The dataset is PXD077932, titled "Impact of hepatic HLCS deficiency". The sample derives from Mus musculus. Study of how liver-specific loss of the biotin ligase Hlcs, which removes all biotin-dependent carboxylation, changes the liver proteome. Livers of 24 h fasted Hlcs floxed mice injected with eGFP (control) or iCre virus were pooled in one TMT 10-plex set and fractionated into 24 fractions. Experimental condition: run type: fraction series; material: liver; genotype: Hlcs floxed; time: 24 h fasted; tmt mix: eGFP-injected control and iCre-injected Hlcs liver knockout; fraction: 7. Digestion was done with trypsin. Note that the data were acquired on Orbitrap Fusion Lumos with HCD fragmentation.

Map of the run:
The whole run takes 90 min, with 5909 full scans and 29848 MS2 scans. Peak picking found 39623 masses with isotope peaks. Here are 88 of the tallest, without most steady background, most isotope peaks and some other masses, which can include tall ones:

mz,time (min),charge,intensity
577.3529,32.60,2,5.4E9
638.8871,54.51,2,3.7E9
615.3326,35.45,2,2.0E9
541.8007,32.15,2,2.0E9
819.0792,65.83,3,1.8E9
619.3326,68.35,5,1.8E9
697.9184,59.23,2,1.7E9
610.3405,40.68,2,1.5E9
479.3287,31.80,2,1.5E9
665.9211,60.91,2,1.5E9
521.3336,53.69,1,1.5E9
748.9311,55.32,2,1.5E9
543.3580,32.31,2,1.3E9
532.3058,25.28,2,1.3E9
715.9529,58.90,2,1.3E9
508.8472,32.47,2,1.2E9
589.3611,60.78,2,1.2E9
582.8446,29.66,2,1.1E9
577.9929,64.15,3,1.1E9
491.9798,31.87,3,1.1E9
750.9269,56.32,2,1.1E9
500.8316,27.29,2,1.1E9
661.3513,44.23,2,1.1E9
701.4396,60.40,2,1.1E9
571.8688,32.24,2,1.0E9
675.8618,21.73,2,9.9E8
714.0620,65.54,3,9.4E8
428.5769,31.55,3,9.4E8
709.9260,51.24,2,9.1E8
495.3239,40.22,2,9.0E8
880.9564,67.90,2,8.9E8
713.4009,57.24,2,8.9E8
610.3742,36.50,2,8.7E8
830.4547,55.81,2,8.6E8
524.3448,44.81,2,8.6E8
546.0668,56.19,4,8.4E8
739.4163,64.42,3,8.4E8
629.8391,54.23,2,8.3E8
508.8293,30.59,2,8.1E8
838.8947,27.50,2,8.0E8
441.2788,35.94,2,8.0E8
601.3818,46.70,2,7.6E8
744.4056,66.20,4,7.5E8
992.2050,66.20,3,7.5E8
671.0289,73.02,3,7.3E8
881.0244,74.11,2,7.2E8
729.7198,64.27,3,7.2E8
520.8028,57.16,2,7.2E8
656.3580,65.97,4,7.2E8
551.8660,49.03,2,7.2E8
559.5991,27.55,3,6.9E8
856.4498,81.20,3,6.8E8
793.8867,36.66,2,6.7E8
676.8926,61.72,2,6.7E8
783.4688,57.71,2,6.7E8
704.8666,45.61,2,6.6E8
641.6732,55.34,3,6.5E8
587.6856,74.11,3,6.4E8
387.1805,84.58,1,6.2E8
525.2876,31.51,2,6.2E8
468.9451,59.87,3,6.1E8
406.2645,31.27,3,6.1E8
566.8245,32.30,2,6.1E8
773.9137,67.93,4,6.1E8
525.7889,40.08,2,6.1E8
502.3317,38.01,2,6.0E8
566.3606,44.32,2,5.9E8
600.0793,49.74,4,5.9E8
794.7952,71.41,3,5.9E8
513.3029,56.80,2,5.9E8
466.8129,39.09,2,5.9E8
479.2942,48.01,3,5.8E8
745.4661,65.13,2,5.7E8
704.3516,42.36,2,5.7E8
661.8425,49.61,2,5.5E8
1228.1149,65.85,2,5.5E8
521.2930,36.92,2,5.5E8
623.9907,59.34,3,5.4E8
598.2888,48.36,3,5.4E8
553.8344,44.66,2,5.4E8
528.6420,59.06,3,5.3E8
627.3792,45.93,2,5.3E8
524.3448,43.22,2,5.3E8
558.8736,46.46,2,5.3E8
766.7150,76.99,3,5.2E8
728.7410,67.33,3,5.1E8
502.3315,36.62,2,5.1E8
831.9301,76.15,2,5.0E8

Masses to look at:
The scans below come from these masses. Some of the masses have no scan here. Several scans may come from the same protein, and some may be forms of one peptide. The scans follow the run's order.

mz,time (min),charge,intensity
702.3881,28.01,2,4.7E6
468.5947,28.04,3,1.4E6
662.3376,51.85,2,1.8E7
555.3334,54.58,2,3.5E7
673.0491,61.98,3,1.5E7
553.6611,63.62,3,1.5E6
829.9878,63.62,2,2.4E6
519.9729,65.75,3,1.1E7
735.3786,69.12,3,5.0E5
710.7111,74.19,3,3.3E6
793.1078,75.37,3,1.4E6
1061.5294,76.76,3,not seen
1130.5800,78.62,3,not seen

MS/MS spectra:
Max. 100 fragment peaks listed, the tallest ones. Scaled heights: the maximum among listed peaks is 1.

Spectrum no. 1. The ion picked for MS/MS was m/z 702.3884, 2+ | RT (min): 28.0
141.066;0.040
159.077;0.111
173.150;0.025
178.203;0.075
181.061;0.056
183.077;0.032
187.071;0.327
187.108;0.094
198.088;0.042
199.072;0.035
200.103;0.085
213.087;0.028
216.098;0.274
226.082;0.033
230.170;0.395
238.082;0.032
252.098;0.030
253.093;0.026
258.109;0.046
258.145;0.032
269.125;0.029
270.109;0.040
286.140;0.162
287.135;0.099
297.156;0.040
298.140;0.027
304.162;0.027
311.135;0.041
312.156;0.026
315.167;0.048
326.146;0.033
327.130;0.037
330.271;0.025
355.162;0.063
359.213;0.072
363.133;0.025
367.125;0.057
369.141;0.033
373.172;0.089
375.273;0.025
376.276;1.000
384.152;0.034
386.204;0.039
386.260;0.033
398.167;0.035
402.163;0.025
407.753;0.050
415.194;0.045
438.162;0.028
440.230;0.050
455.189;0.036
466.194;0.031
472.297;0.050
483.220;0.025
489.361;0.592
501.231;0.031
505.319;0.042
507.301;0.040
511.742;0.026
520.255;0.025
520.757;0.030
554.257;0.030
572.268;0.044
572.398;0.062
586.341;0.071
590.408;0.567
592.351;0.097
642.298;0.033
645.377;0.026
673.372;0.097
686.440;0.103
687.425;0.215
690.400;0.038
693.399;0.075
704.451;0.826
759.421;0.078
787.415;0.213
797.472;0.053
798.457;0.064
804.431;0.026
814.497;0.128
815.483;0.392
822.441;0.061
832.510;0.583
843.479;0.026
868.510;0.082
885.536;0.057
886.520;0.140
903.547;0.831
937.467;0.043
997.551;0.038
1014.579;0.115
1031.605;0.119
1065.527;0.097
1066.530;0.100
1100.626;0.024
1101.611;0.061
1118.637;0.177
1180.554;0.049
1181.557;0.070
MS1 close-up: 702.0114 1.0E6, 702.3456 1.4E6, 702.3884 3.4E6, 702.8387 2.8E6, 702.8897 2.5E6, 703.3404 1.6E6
Match: GEVSQAQNTLK[+229.1629]
Probability correct: 0.99
Also possible: -
Ions assigned:
a2: 159.08
b2: 187.07
int(VS): 187.11
int(SQ-H2O): 198.09
int(QA): 200.10
int(SQ): 216.10
cleaved tag: 230.17
a3: 258.15
int(SQA-H2O): 269.13
b3: 286.14
int(SQA): 287.14
int(VSQ-H2O): 297.16
int(VSQ): 315.17
b4-H2O: 355.16
b4: 373.17
y1: 376.28
int(VSQA): 386.20
y5-H2O^2: 407.75
int(SQAQ): 415.19
b5-H2O: 483.22
y2: 489.36
b5: 501.23
y7-H2O^2: 507.30
b6-H2O: 554.26
b6: 572.27
y3-H2O: 572.40
y3: 590.41
y4-H2O: 686.44
y4-NH3: 687.43
y4: 704.45
y5-H2O: 814.50
y5-NH3: 815.48
y5: 832.51
y6-H2O: 885.54
y6-NH3: 886.52
y6: 903.55
y7-NH3: 1014.58
y7: 1031.61
y8-H2O: 1100.63
y8-NH3: 1101.61
y8: 1118.64

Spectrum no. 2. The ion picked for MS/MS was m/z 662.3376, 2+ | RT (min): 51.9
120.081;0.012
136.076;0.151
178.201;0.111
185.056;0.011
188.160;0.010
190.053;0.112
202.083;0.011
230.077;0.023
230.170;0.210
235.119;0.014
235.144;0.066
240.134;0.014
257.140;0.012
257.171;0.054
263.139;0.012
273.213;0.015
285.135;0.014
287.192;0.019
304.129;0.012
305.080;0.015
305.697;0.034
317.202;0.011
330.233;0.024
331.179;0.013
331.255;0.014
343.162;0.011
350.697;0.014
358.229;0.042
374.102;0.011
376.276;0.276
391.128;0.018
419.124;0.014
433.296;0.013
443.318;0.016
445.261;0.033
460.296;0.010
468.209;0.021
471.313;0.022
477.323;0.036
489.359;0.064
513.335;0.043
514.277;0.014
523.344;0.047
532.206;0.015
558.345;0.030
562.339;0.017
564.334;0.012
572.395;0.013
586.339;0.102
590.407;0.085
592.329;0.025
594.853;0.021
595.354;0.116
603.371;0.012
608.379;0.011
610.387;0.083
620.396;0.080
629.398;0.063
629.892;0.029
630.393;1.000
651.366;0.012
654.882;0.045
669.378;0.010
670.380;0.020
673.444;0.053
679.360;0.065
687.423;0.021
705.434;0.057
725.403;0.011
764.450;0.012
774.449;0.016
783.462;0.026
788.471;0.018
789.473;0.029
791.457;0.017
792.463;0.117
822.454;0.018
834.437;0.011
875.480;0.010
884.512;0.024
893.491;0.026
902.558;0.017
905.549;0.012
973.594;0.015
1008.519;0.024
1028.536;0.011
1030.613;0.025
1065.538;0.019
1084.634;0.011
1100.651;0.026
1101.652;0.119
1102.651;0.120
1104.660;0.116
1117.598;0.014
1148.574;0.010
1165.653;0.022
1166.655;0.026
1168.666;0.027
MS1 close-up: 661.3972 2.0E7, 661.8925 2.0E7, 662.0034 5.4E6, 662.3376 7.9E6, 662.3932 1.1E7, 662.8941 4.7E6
Match: [+42.0106]-M[+15.9949]DNLSDTLK[+229.1629]
Probability correct: 0.99
Also possible: -
Ions assigned:
b1: 190.05
cleaved tag: 230.17
b2: 305.08
y1: 376.28
a3: 391.13
b3: 419.12
b4-CH4SO: 468.21
y2: 489.36
b4: 532.21
y3-H2O: 572.40
y3: 590.41
y4-H2O: 687.42
y4: 705.43
y5-H2O: 774.45
y5: 792.46
y6: 905.55
y8-NH3: 1117.60

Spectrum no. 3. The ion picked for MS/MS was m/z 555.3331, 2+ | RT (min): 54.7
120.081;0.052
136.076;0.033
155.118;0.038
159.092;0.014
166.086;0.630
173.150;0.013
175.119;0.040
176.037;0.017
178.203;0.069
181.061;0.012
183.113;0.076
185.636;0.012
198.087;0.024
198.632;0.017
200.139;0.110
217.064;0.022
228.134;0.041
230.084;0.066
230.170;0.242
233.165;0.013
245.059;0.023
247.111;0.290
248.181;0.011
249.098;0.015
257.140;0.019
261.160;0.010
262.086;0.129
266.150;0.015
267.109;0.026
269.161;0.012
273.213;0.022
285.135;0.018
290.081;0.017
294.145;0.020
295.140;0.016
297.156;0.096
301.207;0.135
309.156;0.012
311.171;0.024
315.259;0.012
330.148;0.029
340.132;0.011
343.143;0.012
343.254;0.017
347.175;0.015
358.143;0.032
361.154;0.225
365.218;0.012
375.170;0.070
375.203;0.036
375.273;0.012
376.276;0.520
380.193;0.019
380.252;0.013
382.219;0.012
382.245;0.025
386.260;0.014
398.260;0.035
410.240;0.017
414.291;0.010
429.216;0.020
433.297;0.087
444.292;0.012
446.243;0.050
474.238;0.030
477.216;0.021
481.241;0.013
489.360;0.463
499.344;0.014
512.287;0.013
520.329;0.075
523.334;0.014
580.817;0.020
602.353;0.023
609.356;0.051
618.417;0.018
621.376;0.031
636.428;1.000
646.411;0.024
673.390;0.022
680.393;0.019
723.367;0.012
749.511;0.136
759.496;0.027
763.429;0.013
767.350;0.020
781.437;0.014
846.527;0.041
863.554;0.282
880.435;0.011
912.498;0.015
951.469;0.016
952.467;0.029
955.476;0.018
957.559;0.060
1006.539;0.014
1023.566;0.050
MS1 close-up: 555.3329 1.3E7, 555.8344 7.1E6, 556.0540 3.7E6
Match: VM[+15.9949]NIFLK[+229.1629]
Probability correct: 0.99
Also possible: -
Ions assigned:
Imm-F: 120.08
b2-CH4SO: 183.11
int(NI-CO): 200.14
int(NI): 228.13
cleaved tag: 230.17
int(IF-CO): 233.17
b2: 247.11
int(IF): 261.16
int(M[+15.9949]N): 262.09
b3-CH4SO: 297.16
b3-H2O: 343.14
b3: 361.15
int(M[+15.9949]NI): 375.17
int(NIF): 375.20
y1: 376.28
b4-CH4SO: 410.24
a4: 446.24
b4: 474.24
y2: 489.36
p-CH4SO^2: 523.33
y3-H2O: 618.42
y3: 636.43
y4: 749.51
y5-NH3: 846.53
y5: 863.55

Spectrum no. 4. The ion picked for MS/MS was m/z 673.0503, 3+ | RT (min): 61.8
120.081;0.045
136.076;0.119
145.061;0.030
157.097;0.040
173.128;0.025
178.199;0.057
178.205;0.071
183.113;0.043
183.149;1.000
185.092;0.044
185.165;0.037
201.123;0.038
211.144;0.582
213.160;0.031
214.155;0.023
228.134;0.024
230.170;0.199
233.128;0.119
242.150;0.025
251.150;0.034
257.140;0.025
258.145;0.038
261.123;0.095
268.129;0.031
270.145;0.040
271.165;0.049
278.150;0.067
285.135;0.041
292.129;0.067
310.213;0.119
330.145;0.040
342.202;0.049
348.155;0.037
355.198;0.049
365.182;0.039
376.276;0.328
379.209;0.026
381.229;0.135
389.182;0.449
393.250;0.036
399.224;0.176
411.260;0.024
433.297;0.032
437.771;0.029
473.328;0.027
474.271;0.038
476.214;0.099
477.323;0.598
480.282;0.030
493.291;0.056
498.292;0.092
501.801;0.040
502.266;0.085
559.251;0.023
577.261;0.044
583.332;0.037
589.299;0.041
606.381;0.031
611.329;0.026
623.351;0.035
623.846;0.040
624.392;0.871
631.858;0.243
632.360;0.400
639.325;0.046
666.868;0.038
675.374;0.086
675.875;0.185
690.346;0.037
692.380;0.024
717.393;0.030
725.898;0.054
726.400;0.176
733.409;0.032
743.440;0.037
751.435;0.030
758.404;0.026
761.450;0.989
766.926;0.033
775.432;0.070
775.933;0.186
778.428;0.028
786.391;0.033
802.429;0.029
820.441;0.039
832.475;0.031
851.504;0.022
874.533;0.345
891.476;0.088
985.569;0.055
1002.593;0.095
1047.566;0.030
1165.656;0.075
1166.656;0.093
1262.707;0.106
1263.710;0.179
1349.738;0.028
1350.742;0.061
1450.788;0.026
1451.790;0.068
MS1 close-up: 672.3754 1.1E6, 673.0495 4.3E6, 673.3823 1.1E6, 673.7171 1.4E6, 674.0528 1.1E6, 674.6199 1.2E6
Match: SGIPIVTSPYQIHFTK[+229.1629]
Probability correct: 0.99
Also possible: -
Ions assigned:
Imm-F: 120.08
Imm-Y: 136.08
b2: 145.06
int(SP-CO): 157.10
int(VT-CO): 173.13
int(VT-H2O): 183.11
int(IP-CO): 183.15
int(SP): 185.09
int(IV-CO): 185.17
int(VT): 201.12
int(IP): 211.14
int(IV): 213.16
int(QI-CO): 214.16
cleaved tag: 230.17
int(PY-CO): 233.13
int(QI): 242.15
int(IH): 251.15
int(HF-CO): 257.14
b3: 258.15
int(PY): 261.12
int(HF): 285.14
int(YQ): 292.13
int(PIV): 310.21
int(SPY-H2O): 330.15
int(SPY): 348.16
b4: 355.20
y1: 376.28
int(QIH): 379.21
y4^2: 381.23
int(PYQ): 389.18
int(PIVT): 411.26
y5^2: 437.77
int(SPYQ): 476.21
y2: 477.32
y6-NH3^2: 493.29
int(PIVTS): 498.29
y6^2: 501.80
int(PYQI): 502.27
y7^2: 583.33
y3-H2O: 606.38
y8-NH3^2: 623.35
y3: 624.39
y8^2: 631.86
int(PYQIH): 639.33
y9^2: 675.37
y10^2: 725.90
y4-H2O: 743.44
y4: 761.45
y11-NH3^2: 766.93
y11^2: 775.43
int(PYQIHF): 786.39
y5: 874.53
y6-NH3: 985.57
y6: 1002.59
y7: 1165.66
y7 iso1: 1166.66
y8: 1262.71
y9: 1349.74
y10: 1450.79

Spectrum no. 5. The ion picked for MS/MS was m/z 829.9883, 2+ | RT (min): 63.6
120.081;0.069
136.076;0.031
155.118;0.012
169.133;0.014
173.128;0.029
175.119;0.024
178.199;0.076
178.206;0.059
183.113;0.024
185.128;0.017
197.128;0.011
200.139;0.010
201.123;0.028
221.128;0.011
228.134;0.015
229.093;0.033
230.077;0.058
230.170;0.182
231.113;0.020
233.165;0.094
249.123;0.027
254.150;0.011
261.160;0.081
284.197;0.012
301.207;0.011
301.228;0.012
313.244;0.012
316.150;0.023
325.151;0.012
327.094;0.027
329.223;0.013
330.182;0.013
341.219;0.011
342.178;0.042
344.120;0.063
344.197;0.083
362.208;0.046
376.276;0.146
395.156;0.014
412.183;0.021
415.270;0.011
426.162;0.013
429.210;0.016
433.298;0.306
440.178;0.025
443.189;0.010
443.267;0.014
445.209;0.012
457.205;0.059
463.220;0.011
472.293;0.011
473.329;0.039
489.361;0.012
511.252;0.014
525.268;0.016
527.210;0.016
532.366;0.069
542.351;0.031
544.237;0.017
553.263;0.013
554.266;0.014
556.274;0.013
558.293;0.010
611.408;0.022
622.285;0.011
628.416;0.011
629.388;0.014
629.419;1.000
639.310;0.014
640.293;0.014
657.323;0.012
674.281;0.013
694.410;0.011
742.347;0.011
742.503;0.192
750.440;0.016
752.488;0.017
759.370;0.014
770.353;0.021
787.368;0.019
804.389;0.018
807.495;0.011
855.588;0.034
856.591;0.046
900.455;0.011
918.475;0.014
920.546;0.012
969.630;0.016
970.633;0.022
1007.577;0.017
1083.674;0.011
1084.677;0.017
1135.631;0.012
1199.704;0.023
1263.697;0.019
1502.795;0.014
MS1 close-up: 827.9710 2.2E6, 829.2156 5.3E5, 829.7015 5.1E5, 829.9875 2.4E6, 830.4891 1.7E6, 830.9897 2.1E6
Match: IFTVDNNLLPVGK[+229.1629]
Probability correct: 0.99
Also possible: -
Ions assigned:
Imm-F: 120.08
int(PV-CO): 169.13
int(TV-CO): 173.13
int(TV-H2O): 183.11
int(PV): 197.13
int(NL-CO): 200.14
int(TV): 201.12
int(FT-CO): 221.13
int(NL): 228.13
int(NN): 229.09
int(DN): 230.08
cleaved tag: 230.17
int(FT-H2O): 231.11
a2: 233.17
int(FT): 249.12
int(PVG): 254.15
b2: 261.16
int(TVD): 316.15
int(NLL): 341.22
int(NNL): 342.18
int(DNN): 344.12
b3-H2O: 344.20
b3: 362.21
y1: 376.28
y2: 433.30
int(VDNN): 443.19
b4-H2O: 443.27
int(DNNL): 457.21
int(FTVD): 463.22
y3: 532.37
b5-H2O: 558.29
y4-H2O: 611.41
y4: 629.42
y5: 742.50
b7-NH3: 787.37
b7: 804.39
y6: 855.59
b8-NH3: 900.46
y7: 969.63
y8: 1083.67

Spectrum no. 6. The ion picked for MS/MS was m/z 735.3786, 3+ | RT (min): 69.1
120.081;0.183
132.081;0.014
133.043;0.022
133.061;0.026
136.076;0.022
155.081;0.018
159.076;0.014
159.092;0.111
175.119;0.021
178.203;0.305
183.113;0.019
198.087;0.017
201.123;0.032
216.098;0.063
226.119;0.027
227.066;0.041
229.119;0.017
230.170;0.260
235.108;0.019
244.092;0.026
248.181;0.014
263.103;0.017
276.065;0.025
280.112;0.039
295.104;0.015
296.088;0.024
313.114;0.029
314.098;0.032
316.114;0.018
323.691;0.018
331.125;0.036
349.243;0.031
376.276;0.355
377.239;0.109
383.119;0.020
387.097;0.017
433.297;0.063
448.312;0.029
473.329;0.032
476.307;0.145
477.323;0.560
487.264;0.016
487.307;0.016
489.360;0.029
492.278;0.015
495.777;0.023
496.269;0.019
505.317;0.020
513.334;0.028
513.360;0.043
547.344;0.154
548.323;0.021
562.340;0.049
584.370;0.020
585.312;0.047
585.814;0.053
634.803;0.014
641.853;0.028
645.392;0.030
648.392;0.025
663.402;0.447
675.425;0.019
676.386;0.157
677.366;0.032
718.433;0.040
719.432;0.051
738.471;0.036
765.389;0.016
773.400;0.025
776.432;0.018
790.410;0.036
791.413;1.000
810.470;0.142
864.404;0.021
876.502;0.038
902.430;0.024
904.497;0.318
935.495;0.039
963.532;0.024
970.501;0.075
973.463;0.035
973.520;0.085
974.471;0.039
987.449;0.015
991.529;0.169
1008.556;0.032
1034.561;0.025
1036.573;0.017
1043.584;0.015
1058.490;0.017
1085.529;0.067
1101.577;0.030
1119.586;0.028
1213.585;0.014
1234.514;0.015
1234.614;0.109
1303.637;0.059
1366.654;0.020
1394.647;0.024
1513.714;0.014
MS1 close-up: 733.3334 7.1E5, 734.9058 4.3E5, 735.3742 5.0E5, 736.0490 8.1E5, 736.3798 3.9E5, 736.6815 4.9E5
Match: [+229.1629]-FVAEDLSQDC[+57.0215]FWTK[+229.1629]
Probability correct: 0.99
Also possible: -
Ions assigned:
Imm-F: 120.08
Imm-C(cam): 133.04
Imm-W: 159.09
int(LS-H2O): 183.11
int(SQ-H2O): 198.09
int(LS): 201.12
int(SQ): 216.10
int(DL): 229.12
cleaved tag: 230.17
int(QD): 244.09
int(DC[+57.0215]): 276.07
int(SQD-H2O): 313.11
int(AED): 316.11
y3-NH3^2: 323.69
int(SQD): 331.13
a1: 349.24
y1: 376.28
b1: 377.24
a2: 448.31
b2: 476.31
y2: 477.32
b3: 547.34
y3-H2O: 645.39
a4: 648.39
y3: 663.40
b4: 676.39
b5-H2O: 773.40
b5: 791.41
y4: 810.47
a6: 876.50
b6: 904.50
a7: 963.53
y5: 970.50
b7-H2O: 973.52
b7: 991.53
y6: 1085.53
b8-H2O: 1101.58
b8: 1119.59
y7: 1213.59
b9: 1234.61
a10: 1366.65
b10: 1394.65

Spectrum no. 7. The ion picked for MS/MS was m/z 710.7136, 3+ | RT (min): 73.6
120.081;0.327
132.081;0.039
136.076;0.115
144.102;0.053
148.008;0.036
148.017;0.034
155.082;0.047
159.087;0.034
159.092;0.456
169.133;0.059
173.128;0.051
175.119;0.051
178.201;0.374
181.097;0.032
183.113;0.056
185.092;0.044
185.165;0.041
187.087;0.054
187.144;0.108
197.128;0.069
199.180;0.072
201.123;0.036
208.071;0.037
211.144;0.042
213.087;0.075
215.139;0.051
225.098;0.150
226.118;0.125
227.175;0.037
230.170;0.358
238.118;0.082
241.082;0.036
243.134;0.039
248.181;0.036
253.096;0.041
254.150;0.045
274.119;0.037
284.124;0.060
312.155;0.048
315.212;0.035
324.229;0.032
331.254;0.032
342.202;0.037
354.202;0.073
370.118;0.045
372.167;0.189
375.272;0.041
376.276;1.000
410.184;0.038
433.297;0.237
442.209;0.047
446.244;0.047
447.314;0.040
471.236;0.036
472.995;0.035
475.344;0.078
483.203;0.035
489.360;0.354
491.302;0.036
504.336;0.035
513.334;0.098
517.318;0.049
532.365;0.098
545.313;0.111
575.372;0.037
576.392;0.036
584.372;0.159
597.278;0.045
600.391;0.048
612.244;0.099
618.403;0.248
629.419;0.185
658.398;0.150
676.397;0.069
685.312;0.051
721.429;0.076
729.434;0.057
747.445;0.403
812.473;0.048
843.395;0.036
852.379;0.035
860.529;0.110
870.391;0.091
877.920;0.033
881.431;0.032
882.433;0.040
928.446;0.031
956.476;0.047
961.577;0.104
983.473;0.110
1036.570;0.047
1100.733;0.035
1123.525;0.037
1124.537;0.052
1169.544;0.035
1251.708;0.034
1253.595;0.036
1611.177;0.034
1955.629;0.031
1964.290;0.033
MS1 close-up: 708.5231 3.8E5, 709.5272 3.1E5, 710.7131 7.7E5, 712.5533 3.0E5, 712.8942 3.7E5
Match: SHFPQSWLWTIEELK[+229.1629]
Probability correct: 0.99
Also possible: -
Ions assigned:
Imm-F: 120.08
Imm-W: 159.09
int(TI-CO): 187.14
int(TI-H2O): 197.13
int(TI): 215.14
b2: 225.10
int(PQ): 226.12
cleaved tag: 230.17
int(IE): 243.13
int(SW): 274.12
b3: 372.17
y1: 376.28
y2: 489.36
b5: 597.28
y3-H2O: 600.39
y3: 618.40
y4-H2O: 729.43
y4: 747.45
b7-H2O: 852.38
y5: 860.53
b7: 870.39
y6: 961.58
b8: 983.47
b9: 1169.54

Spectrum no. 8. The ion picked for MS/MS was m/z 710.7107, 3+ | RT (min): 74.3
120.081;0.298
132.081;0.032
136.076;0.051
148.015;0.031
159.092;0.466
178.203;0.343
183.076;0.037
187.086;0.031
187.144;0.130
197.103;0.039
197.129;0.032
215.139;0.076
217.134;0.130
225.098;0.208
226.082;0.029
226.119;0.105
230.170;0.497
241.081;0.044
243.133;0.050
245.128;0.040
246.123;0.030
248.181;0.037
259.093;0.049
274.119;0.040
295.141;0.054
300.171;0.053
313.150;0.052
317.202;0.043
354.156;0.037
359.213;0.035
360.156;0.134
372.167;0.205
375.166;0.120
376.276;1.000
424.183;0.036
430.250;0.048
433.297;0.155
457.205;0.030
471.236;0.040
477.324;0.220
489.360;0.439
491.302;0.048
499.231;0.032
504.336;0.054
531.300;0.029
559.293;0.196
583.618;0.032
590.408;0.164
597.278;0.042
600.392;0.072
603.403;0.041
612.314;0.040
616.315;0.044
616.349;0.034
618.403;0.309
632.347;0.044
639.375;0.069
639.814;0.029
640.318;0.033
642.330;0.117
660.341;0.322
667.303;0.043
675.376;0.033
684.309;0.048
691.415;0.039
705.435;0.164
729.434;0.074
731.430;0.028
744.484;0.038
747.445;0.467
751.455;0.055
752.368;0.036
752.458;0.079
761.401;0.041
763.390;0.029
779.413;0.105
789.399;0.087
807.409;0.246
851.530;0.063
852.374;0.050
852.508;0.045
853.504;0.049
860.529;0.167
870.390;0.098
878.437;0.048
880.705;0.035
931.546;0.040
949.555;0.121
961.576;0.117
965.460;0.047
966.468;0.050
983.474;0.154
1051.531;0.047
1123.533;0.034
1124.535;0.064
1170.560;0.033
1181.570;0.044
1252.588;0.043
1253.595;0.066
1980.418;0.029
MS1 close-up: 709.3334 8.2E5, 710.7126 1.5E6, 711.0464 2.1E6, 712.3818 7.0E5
The same precursor as scan 7. The peaks in common include that scan's b7, b8, y1, y2, y3, y4, y5 and y6.
Match: SHFPQSWLWTIEELK[+229.1629]
Probability correct: 0.99
Also possible: -
Ions assigned:
Imm-F: 120.08
Imm-W: 159.09
int(TI-CO): 187.14
a2: 197.10
int(TI-H2O): 197.13
int(TI): 215.14
int(FP-CO): 217.13
b2: 225.10
int(PQ): 226.12
cleaved tag: 230.17
int(EE-H2O): 241.08
int(IE): 243.13
int(FP): 245.13
int(SW-CO): 246.12
int(EE): 259.09
int(SW): 274.12
int(PQS-H2O): 295.14
int(WL): 300.17
int(PQS): 313.15
b3-H2O: 354.16
b3: 372.17
y1: 376.28
y2: 489.36
int(PQSW): 499.23
b5: 597.28
y3-H2O: 600.39
int(PQSWL): 612.31
y3: 618.40
b6: 684.31
y4-H2O: 729.43
y4: 747.45
b7-H2O: 852.37
y5: 860.53
b7: 870.39
y6: 961.58
b8-H2O: 965.46
b8-H2O iso1: 966.47
b8: 983.47
b10-H2O: 1252.59
b10-H2O iso1: 1253.60

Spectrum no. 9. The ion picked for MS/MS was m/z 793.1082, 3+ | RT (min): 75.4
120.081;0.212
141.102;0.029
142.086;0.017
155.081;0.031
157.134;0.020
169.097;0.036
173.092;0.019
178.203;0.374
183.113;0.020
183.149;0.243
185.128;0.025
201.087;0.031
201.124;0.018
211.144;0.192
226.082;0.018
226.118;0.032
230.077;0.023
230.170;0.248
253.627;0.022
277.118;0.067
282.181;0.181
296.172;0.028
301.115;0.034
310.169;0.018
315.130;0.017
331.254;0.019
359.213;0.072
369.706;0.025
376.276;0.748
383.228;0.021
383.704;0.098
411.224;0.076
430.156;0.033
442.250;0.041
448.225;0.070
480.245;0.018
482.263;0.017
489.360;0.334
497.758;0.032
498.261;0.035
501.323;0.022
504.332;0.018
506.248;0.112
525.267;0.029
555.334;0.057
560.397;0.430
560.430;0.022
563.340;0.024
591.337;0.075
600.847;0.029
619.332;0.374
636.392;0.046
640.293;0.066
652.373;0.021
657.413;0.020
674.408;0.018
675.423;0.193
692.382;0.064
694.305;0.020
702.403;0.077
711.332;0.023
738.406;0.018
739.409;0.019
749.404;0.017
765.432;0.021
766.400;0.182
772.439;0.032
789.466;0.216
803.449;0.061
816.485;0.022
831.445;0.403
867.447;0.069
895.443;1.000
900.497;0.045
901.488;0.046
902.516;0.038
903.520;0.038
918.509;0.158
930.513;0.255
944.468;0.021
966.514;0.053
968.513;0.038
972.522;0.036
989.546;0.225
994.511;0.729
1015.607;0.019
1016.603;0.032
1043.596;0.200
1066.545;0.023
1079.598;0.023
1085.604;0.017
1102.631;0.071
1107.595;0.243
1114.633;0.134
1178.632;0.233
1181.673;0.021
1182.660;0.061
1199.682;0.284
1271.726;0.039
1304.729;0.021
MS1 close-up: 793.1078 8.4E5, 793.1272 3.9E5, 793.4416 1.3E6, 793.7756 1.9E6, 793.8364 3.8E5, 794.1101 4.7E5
Match: [+229.1629]-EM[+15.9949]IFEVLAPLAENDAIK[+229.1629]
Probability correct: 0.99
Also possible: -
Ions assigned:
Imm-F: 120.08
int(AP-CO): 141.10
int(LA-CO): 157.13
int(AP): 169.10
int(AE-CO): 173.09
int(PL-CO): 183.15
int(LA): 185.13
int(AE): 201.09
int(PL): 211.14
int(ND): 230.08
cleaved tag: 230.17
int(FE): 277.12
int(LAP): 282.18
int(NDA): 301.12
int(AEN): 315.13
b1: 359.21
y1: 376.28
int(PLAE): 411.22
int(AEND): 430.16
b2-CH4SO: 442.25
y2: 489.36
b2: 506.25
int(PLAEN): 525.27
b3-CH4SO: 555.33
y3: 560.40
a3: 591.34
b3: 619.33
int(PLAEND): 640.29
y4-H2O: 657.41
y4: 675.42
b4-CH4SO: 702.40
a4: 738.41
b4: 766.40
y5-NH3: 772.44
y5: 789.47
b5-CH4SO: 831.45
a5: 867.45
b5: 895.44
y6-H2O: 900.50
y6-NH3: 901.49
y6: 918.51
b6-CH4SO: 930.51
a6: 966.51
y7-NH3: 972.52
y7: 989.55
b6: 994.51
b7-CH4SO: 1043.60
a7: 1079.60
y8-NH3: 1085.60
y8: 1102.63
b7: 1107.60
b8-CH4SO: 1114.63
b8: 1178.63
y9-H2O: 1181.67
y9-NH3: 1182.66
y9: 1199.68

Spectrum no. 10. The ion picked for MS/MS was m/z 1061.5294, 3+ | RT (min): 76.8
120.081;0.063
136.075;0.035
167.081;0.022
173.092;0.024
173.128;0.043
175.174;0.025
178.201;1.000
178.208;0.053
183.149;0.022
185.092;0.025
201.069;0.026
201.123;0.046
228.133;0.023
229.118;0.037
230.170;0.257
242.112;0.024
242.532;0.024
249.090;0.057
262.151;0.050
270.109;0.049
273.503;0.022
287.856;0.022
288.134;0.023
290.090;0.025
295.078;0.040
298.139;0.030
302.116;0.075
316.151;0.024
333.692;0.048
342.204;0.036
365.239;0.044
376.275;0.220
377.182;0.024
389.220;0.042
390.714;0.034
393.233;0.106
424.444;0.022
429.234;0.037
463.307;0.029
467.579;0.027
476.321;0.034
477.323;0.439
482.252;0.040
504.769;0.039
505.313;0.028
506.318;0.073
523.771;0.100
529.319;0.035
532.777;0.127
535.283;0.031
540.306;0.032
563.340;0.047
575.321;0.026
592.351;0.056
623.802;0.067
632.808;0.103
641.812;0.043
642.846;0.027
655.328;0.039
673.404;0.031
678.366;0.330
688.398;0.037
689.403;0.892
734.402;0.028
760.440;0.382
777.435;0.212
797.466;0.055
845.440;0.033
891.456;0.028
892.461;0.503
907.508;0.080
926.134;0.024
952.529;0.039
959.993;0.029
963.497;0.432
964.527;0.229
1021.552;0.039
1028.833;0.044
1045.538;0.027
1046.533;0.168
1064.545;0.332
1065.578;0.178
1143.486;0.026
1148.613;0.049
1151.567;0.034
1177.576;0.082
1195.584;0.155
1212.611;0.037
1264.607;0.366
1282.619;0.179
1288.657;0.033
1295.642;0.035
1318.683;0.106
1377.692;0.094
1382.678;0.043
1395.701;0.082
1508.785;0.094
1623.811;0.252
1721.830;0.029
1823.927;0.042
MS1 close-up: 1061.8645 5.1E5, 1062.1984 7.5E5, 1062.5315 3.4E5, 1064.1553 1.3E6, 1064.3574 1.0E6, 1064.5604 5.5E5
Match: [+229.1629]-YLGDVDATMSILDISM[+15.9949]M[+15.9949]TGFAPDTK[+229.1629]
Probability correct: 0.99
Also possible: -
Ions assigned:
Imm-F: 120.08
Imm-Y: 136.08
int(AT): 173.09
int(SI-CO): 173.13
int(SI): 201.12
int(LD): 229.12
cleaved tag: 230.17
int(M[+15.9949]T): 249.09
int(M[+15.9949]M[+15.9949]): 295.08
int(DIS-H2O): 298.14
int(DIS): 316.15
int(ILD): 342.20
a1: 365.24
y1: 376.28
int(TGFA): 377.18
b1: 393.23
int(SILD): 429.23
y2: 477.32
b2: 506.32
b3: 563.34
y3-NH3: 575.32
y3: 592.35
b4: 678.37
y4: 689.40
y5: 760.44
b5: 777.44
b6: 892.46
y6: 907.51
b7: 963.50
y7: 964.53
b8-H2O: 1046.53
b8: 1064.55
y8: 1065.58
y9-CH4SO: 1148.61
b9-H2O: 1177.58
b9: 1195.58
y9: 1212.61
b10-H2O: 1264.61
b10: 1282.62
y10-CH4SO: 1295.64
b11-H2O: 1377.69
y11-CH4SO: 1382.68
b11: 1395.70
b12: 1508.79
b13: 1623.81
b15: 1823.93

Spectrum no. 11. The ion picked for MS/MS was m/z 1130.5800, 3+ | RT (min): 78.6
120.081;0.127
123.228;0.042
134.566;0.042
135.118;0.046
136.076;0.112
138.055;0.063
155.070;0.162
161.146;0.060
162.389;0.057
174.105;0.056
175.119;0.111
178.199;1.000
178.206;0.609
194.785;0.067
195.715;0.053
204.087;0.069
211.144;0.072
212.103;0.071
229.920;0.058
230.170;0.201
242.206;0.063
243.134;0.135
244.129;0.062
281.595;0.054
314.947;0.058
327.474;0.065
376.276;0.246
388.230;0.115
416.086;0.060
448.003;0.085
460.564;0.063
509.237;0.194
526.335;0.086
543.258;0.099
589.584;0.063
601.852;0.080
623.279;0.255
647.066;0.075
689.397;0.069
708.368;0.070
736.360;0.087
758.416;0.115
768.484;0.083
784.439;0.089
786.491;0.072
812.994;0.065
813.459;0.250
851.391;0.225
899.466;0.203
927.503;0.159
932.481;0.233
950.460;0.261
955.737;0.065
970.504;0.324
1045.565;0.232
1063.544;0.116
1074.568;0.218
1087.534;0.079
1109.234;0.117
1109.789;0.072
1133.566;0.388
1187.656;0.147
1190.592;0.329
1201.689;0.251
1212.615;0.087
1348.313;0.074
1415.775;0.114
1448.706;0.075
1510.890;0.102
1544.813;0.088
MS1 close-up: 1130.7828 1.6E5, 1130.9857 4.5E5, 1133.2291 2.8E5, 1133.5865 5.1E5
Match: [+229.1629]-PQDLTDAYGPPSNFLEIDIFNPQTVGVGR
Probability correct: 0.90
Also possible: -
Ions assigned:
Imm-F: 120.08
Imm-Y: 136.08
y1: 175.12
cleaved tag: 230.17
y4: 388.23
int(PPSNF): 543.26
b5: 784.44
y8: 813.46
b6: 899.47
y9: 927.50
b7: 970.50
y10: 1074.57
b8: 1133.57
y11: 1187.66
b9: 1190.59
y13: 1415.78
y14: 1544.81

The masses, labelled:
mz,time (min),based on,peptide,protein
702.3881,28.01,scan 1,GEVSQAQNTLK[+229.1629],Eea1
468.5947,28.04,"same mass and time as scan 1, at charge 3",GEVSQAQNTLK[+229.1629],Eea1
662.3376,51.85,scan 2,[+42.0106]-M[+15.9949]DNLSDTLK[+229.1629],Rap1gds1
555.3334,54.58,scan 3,VM[+15.9949]NIFLK[+229.1629],C3
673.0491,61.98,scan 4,SGIPIVTSPYQIHFTK[+229.1629],C3
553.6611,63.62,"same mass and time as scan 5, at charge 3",IFTVDNNLLPVGK[+229.1629],C3
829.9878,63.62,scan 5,IFTVDNNLLPVGK[+229.1629],C3
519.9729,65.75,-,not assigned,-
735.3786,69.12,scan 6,[+229.1629]-FVAEDLSQDC[+57.0215]FWTK[+229.1629],Diaph1
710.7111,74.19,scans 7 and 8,SHFPQSWLWTIEELK[+229.1629],C3
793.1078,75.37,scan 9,[+229.1629]-EM[+15.9949]IFEVLAPLAENDAIK[+229.1629],Rap1gds1
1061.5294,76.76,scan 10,[+229.1629]-YLGDVDATMSILDISM[+15.9949]M[+15.9949]TGFAPDTK[+229.1629],C3
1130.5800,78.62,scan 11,[+229.1629]-PQDLTDAYGPPSNFLEIDIFNPQTVGVGR,Snx12

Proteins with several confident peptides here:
- Scans 2 and 9: 2 peptides of Rap1 GTPase-GDP dissociation stimulator 1 (Rap1gds1, E9Q912). These scans cover residues 1-9 and 242-258 of its 607 residues.
- Scans 3, 4, 5, 7, 8 and 10: 5 peptides of Complement C3 (C3, P01027). These scans cover residues 150-162, 345-360, 765-779, 790-796 and 1392-1416 of its 1663 residues.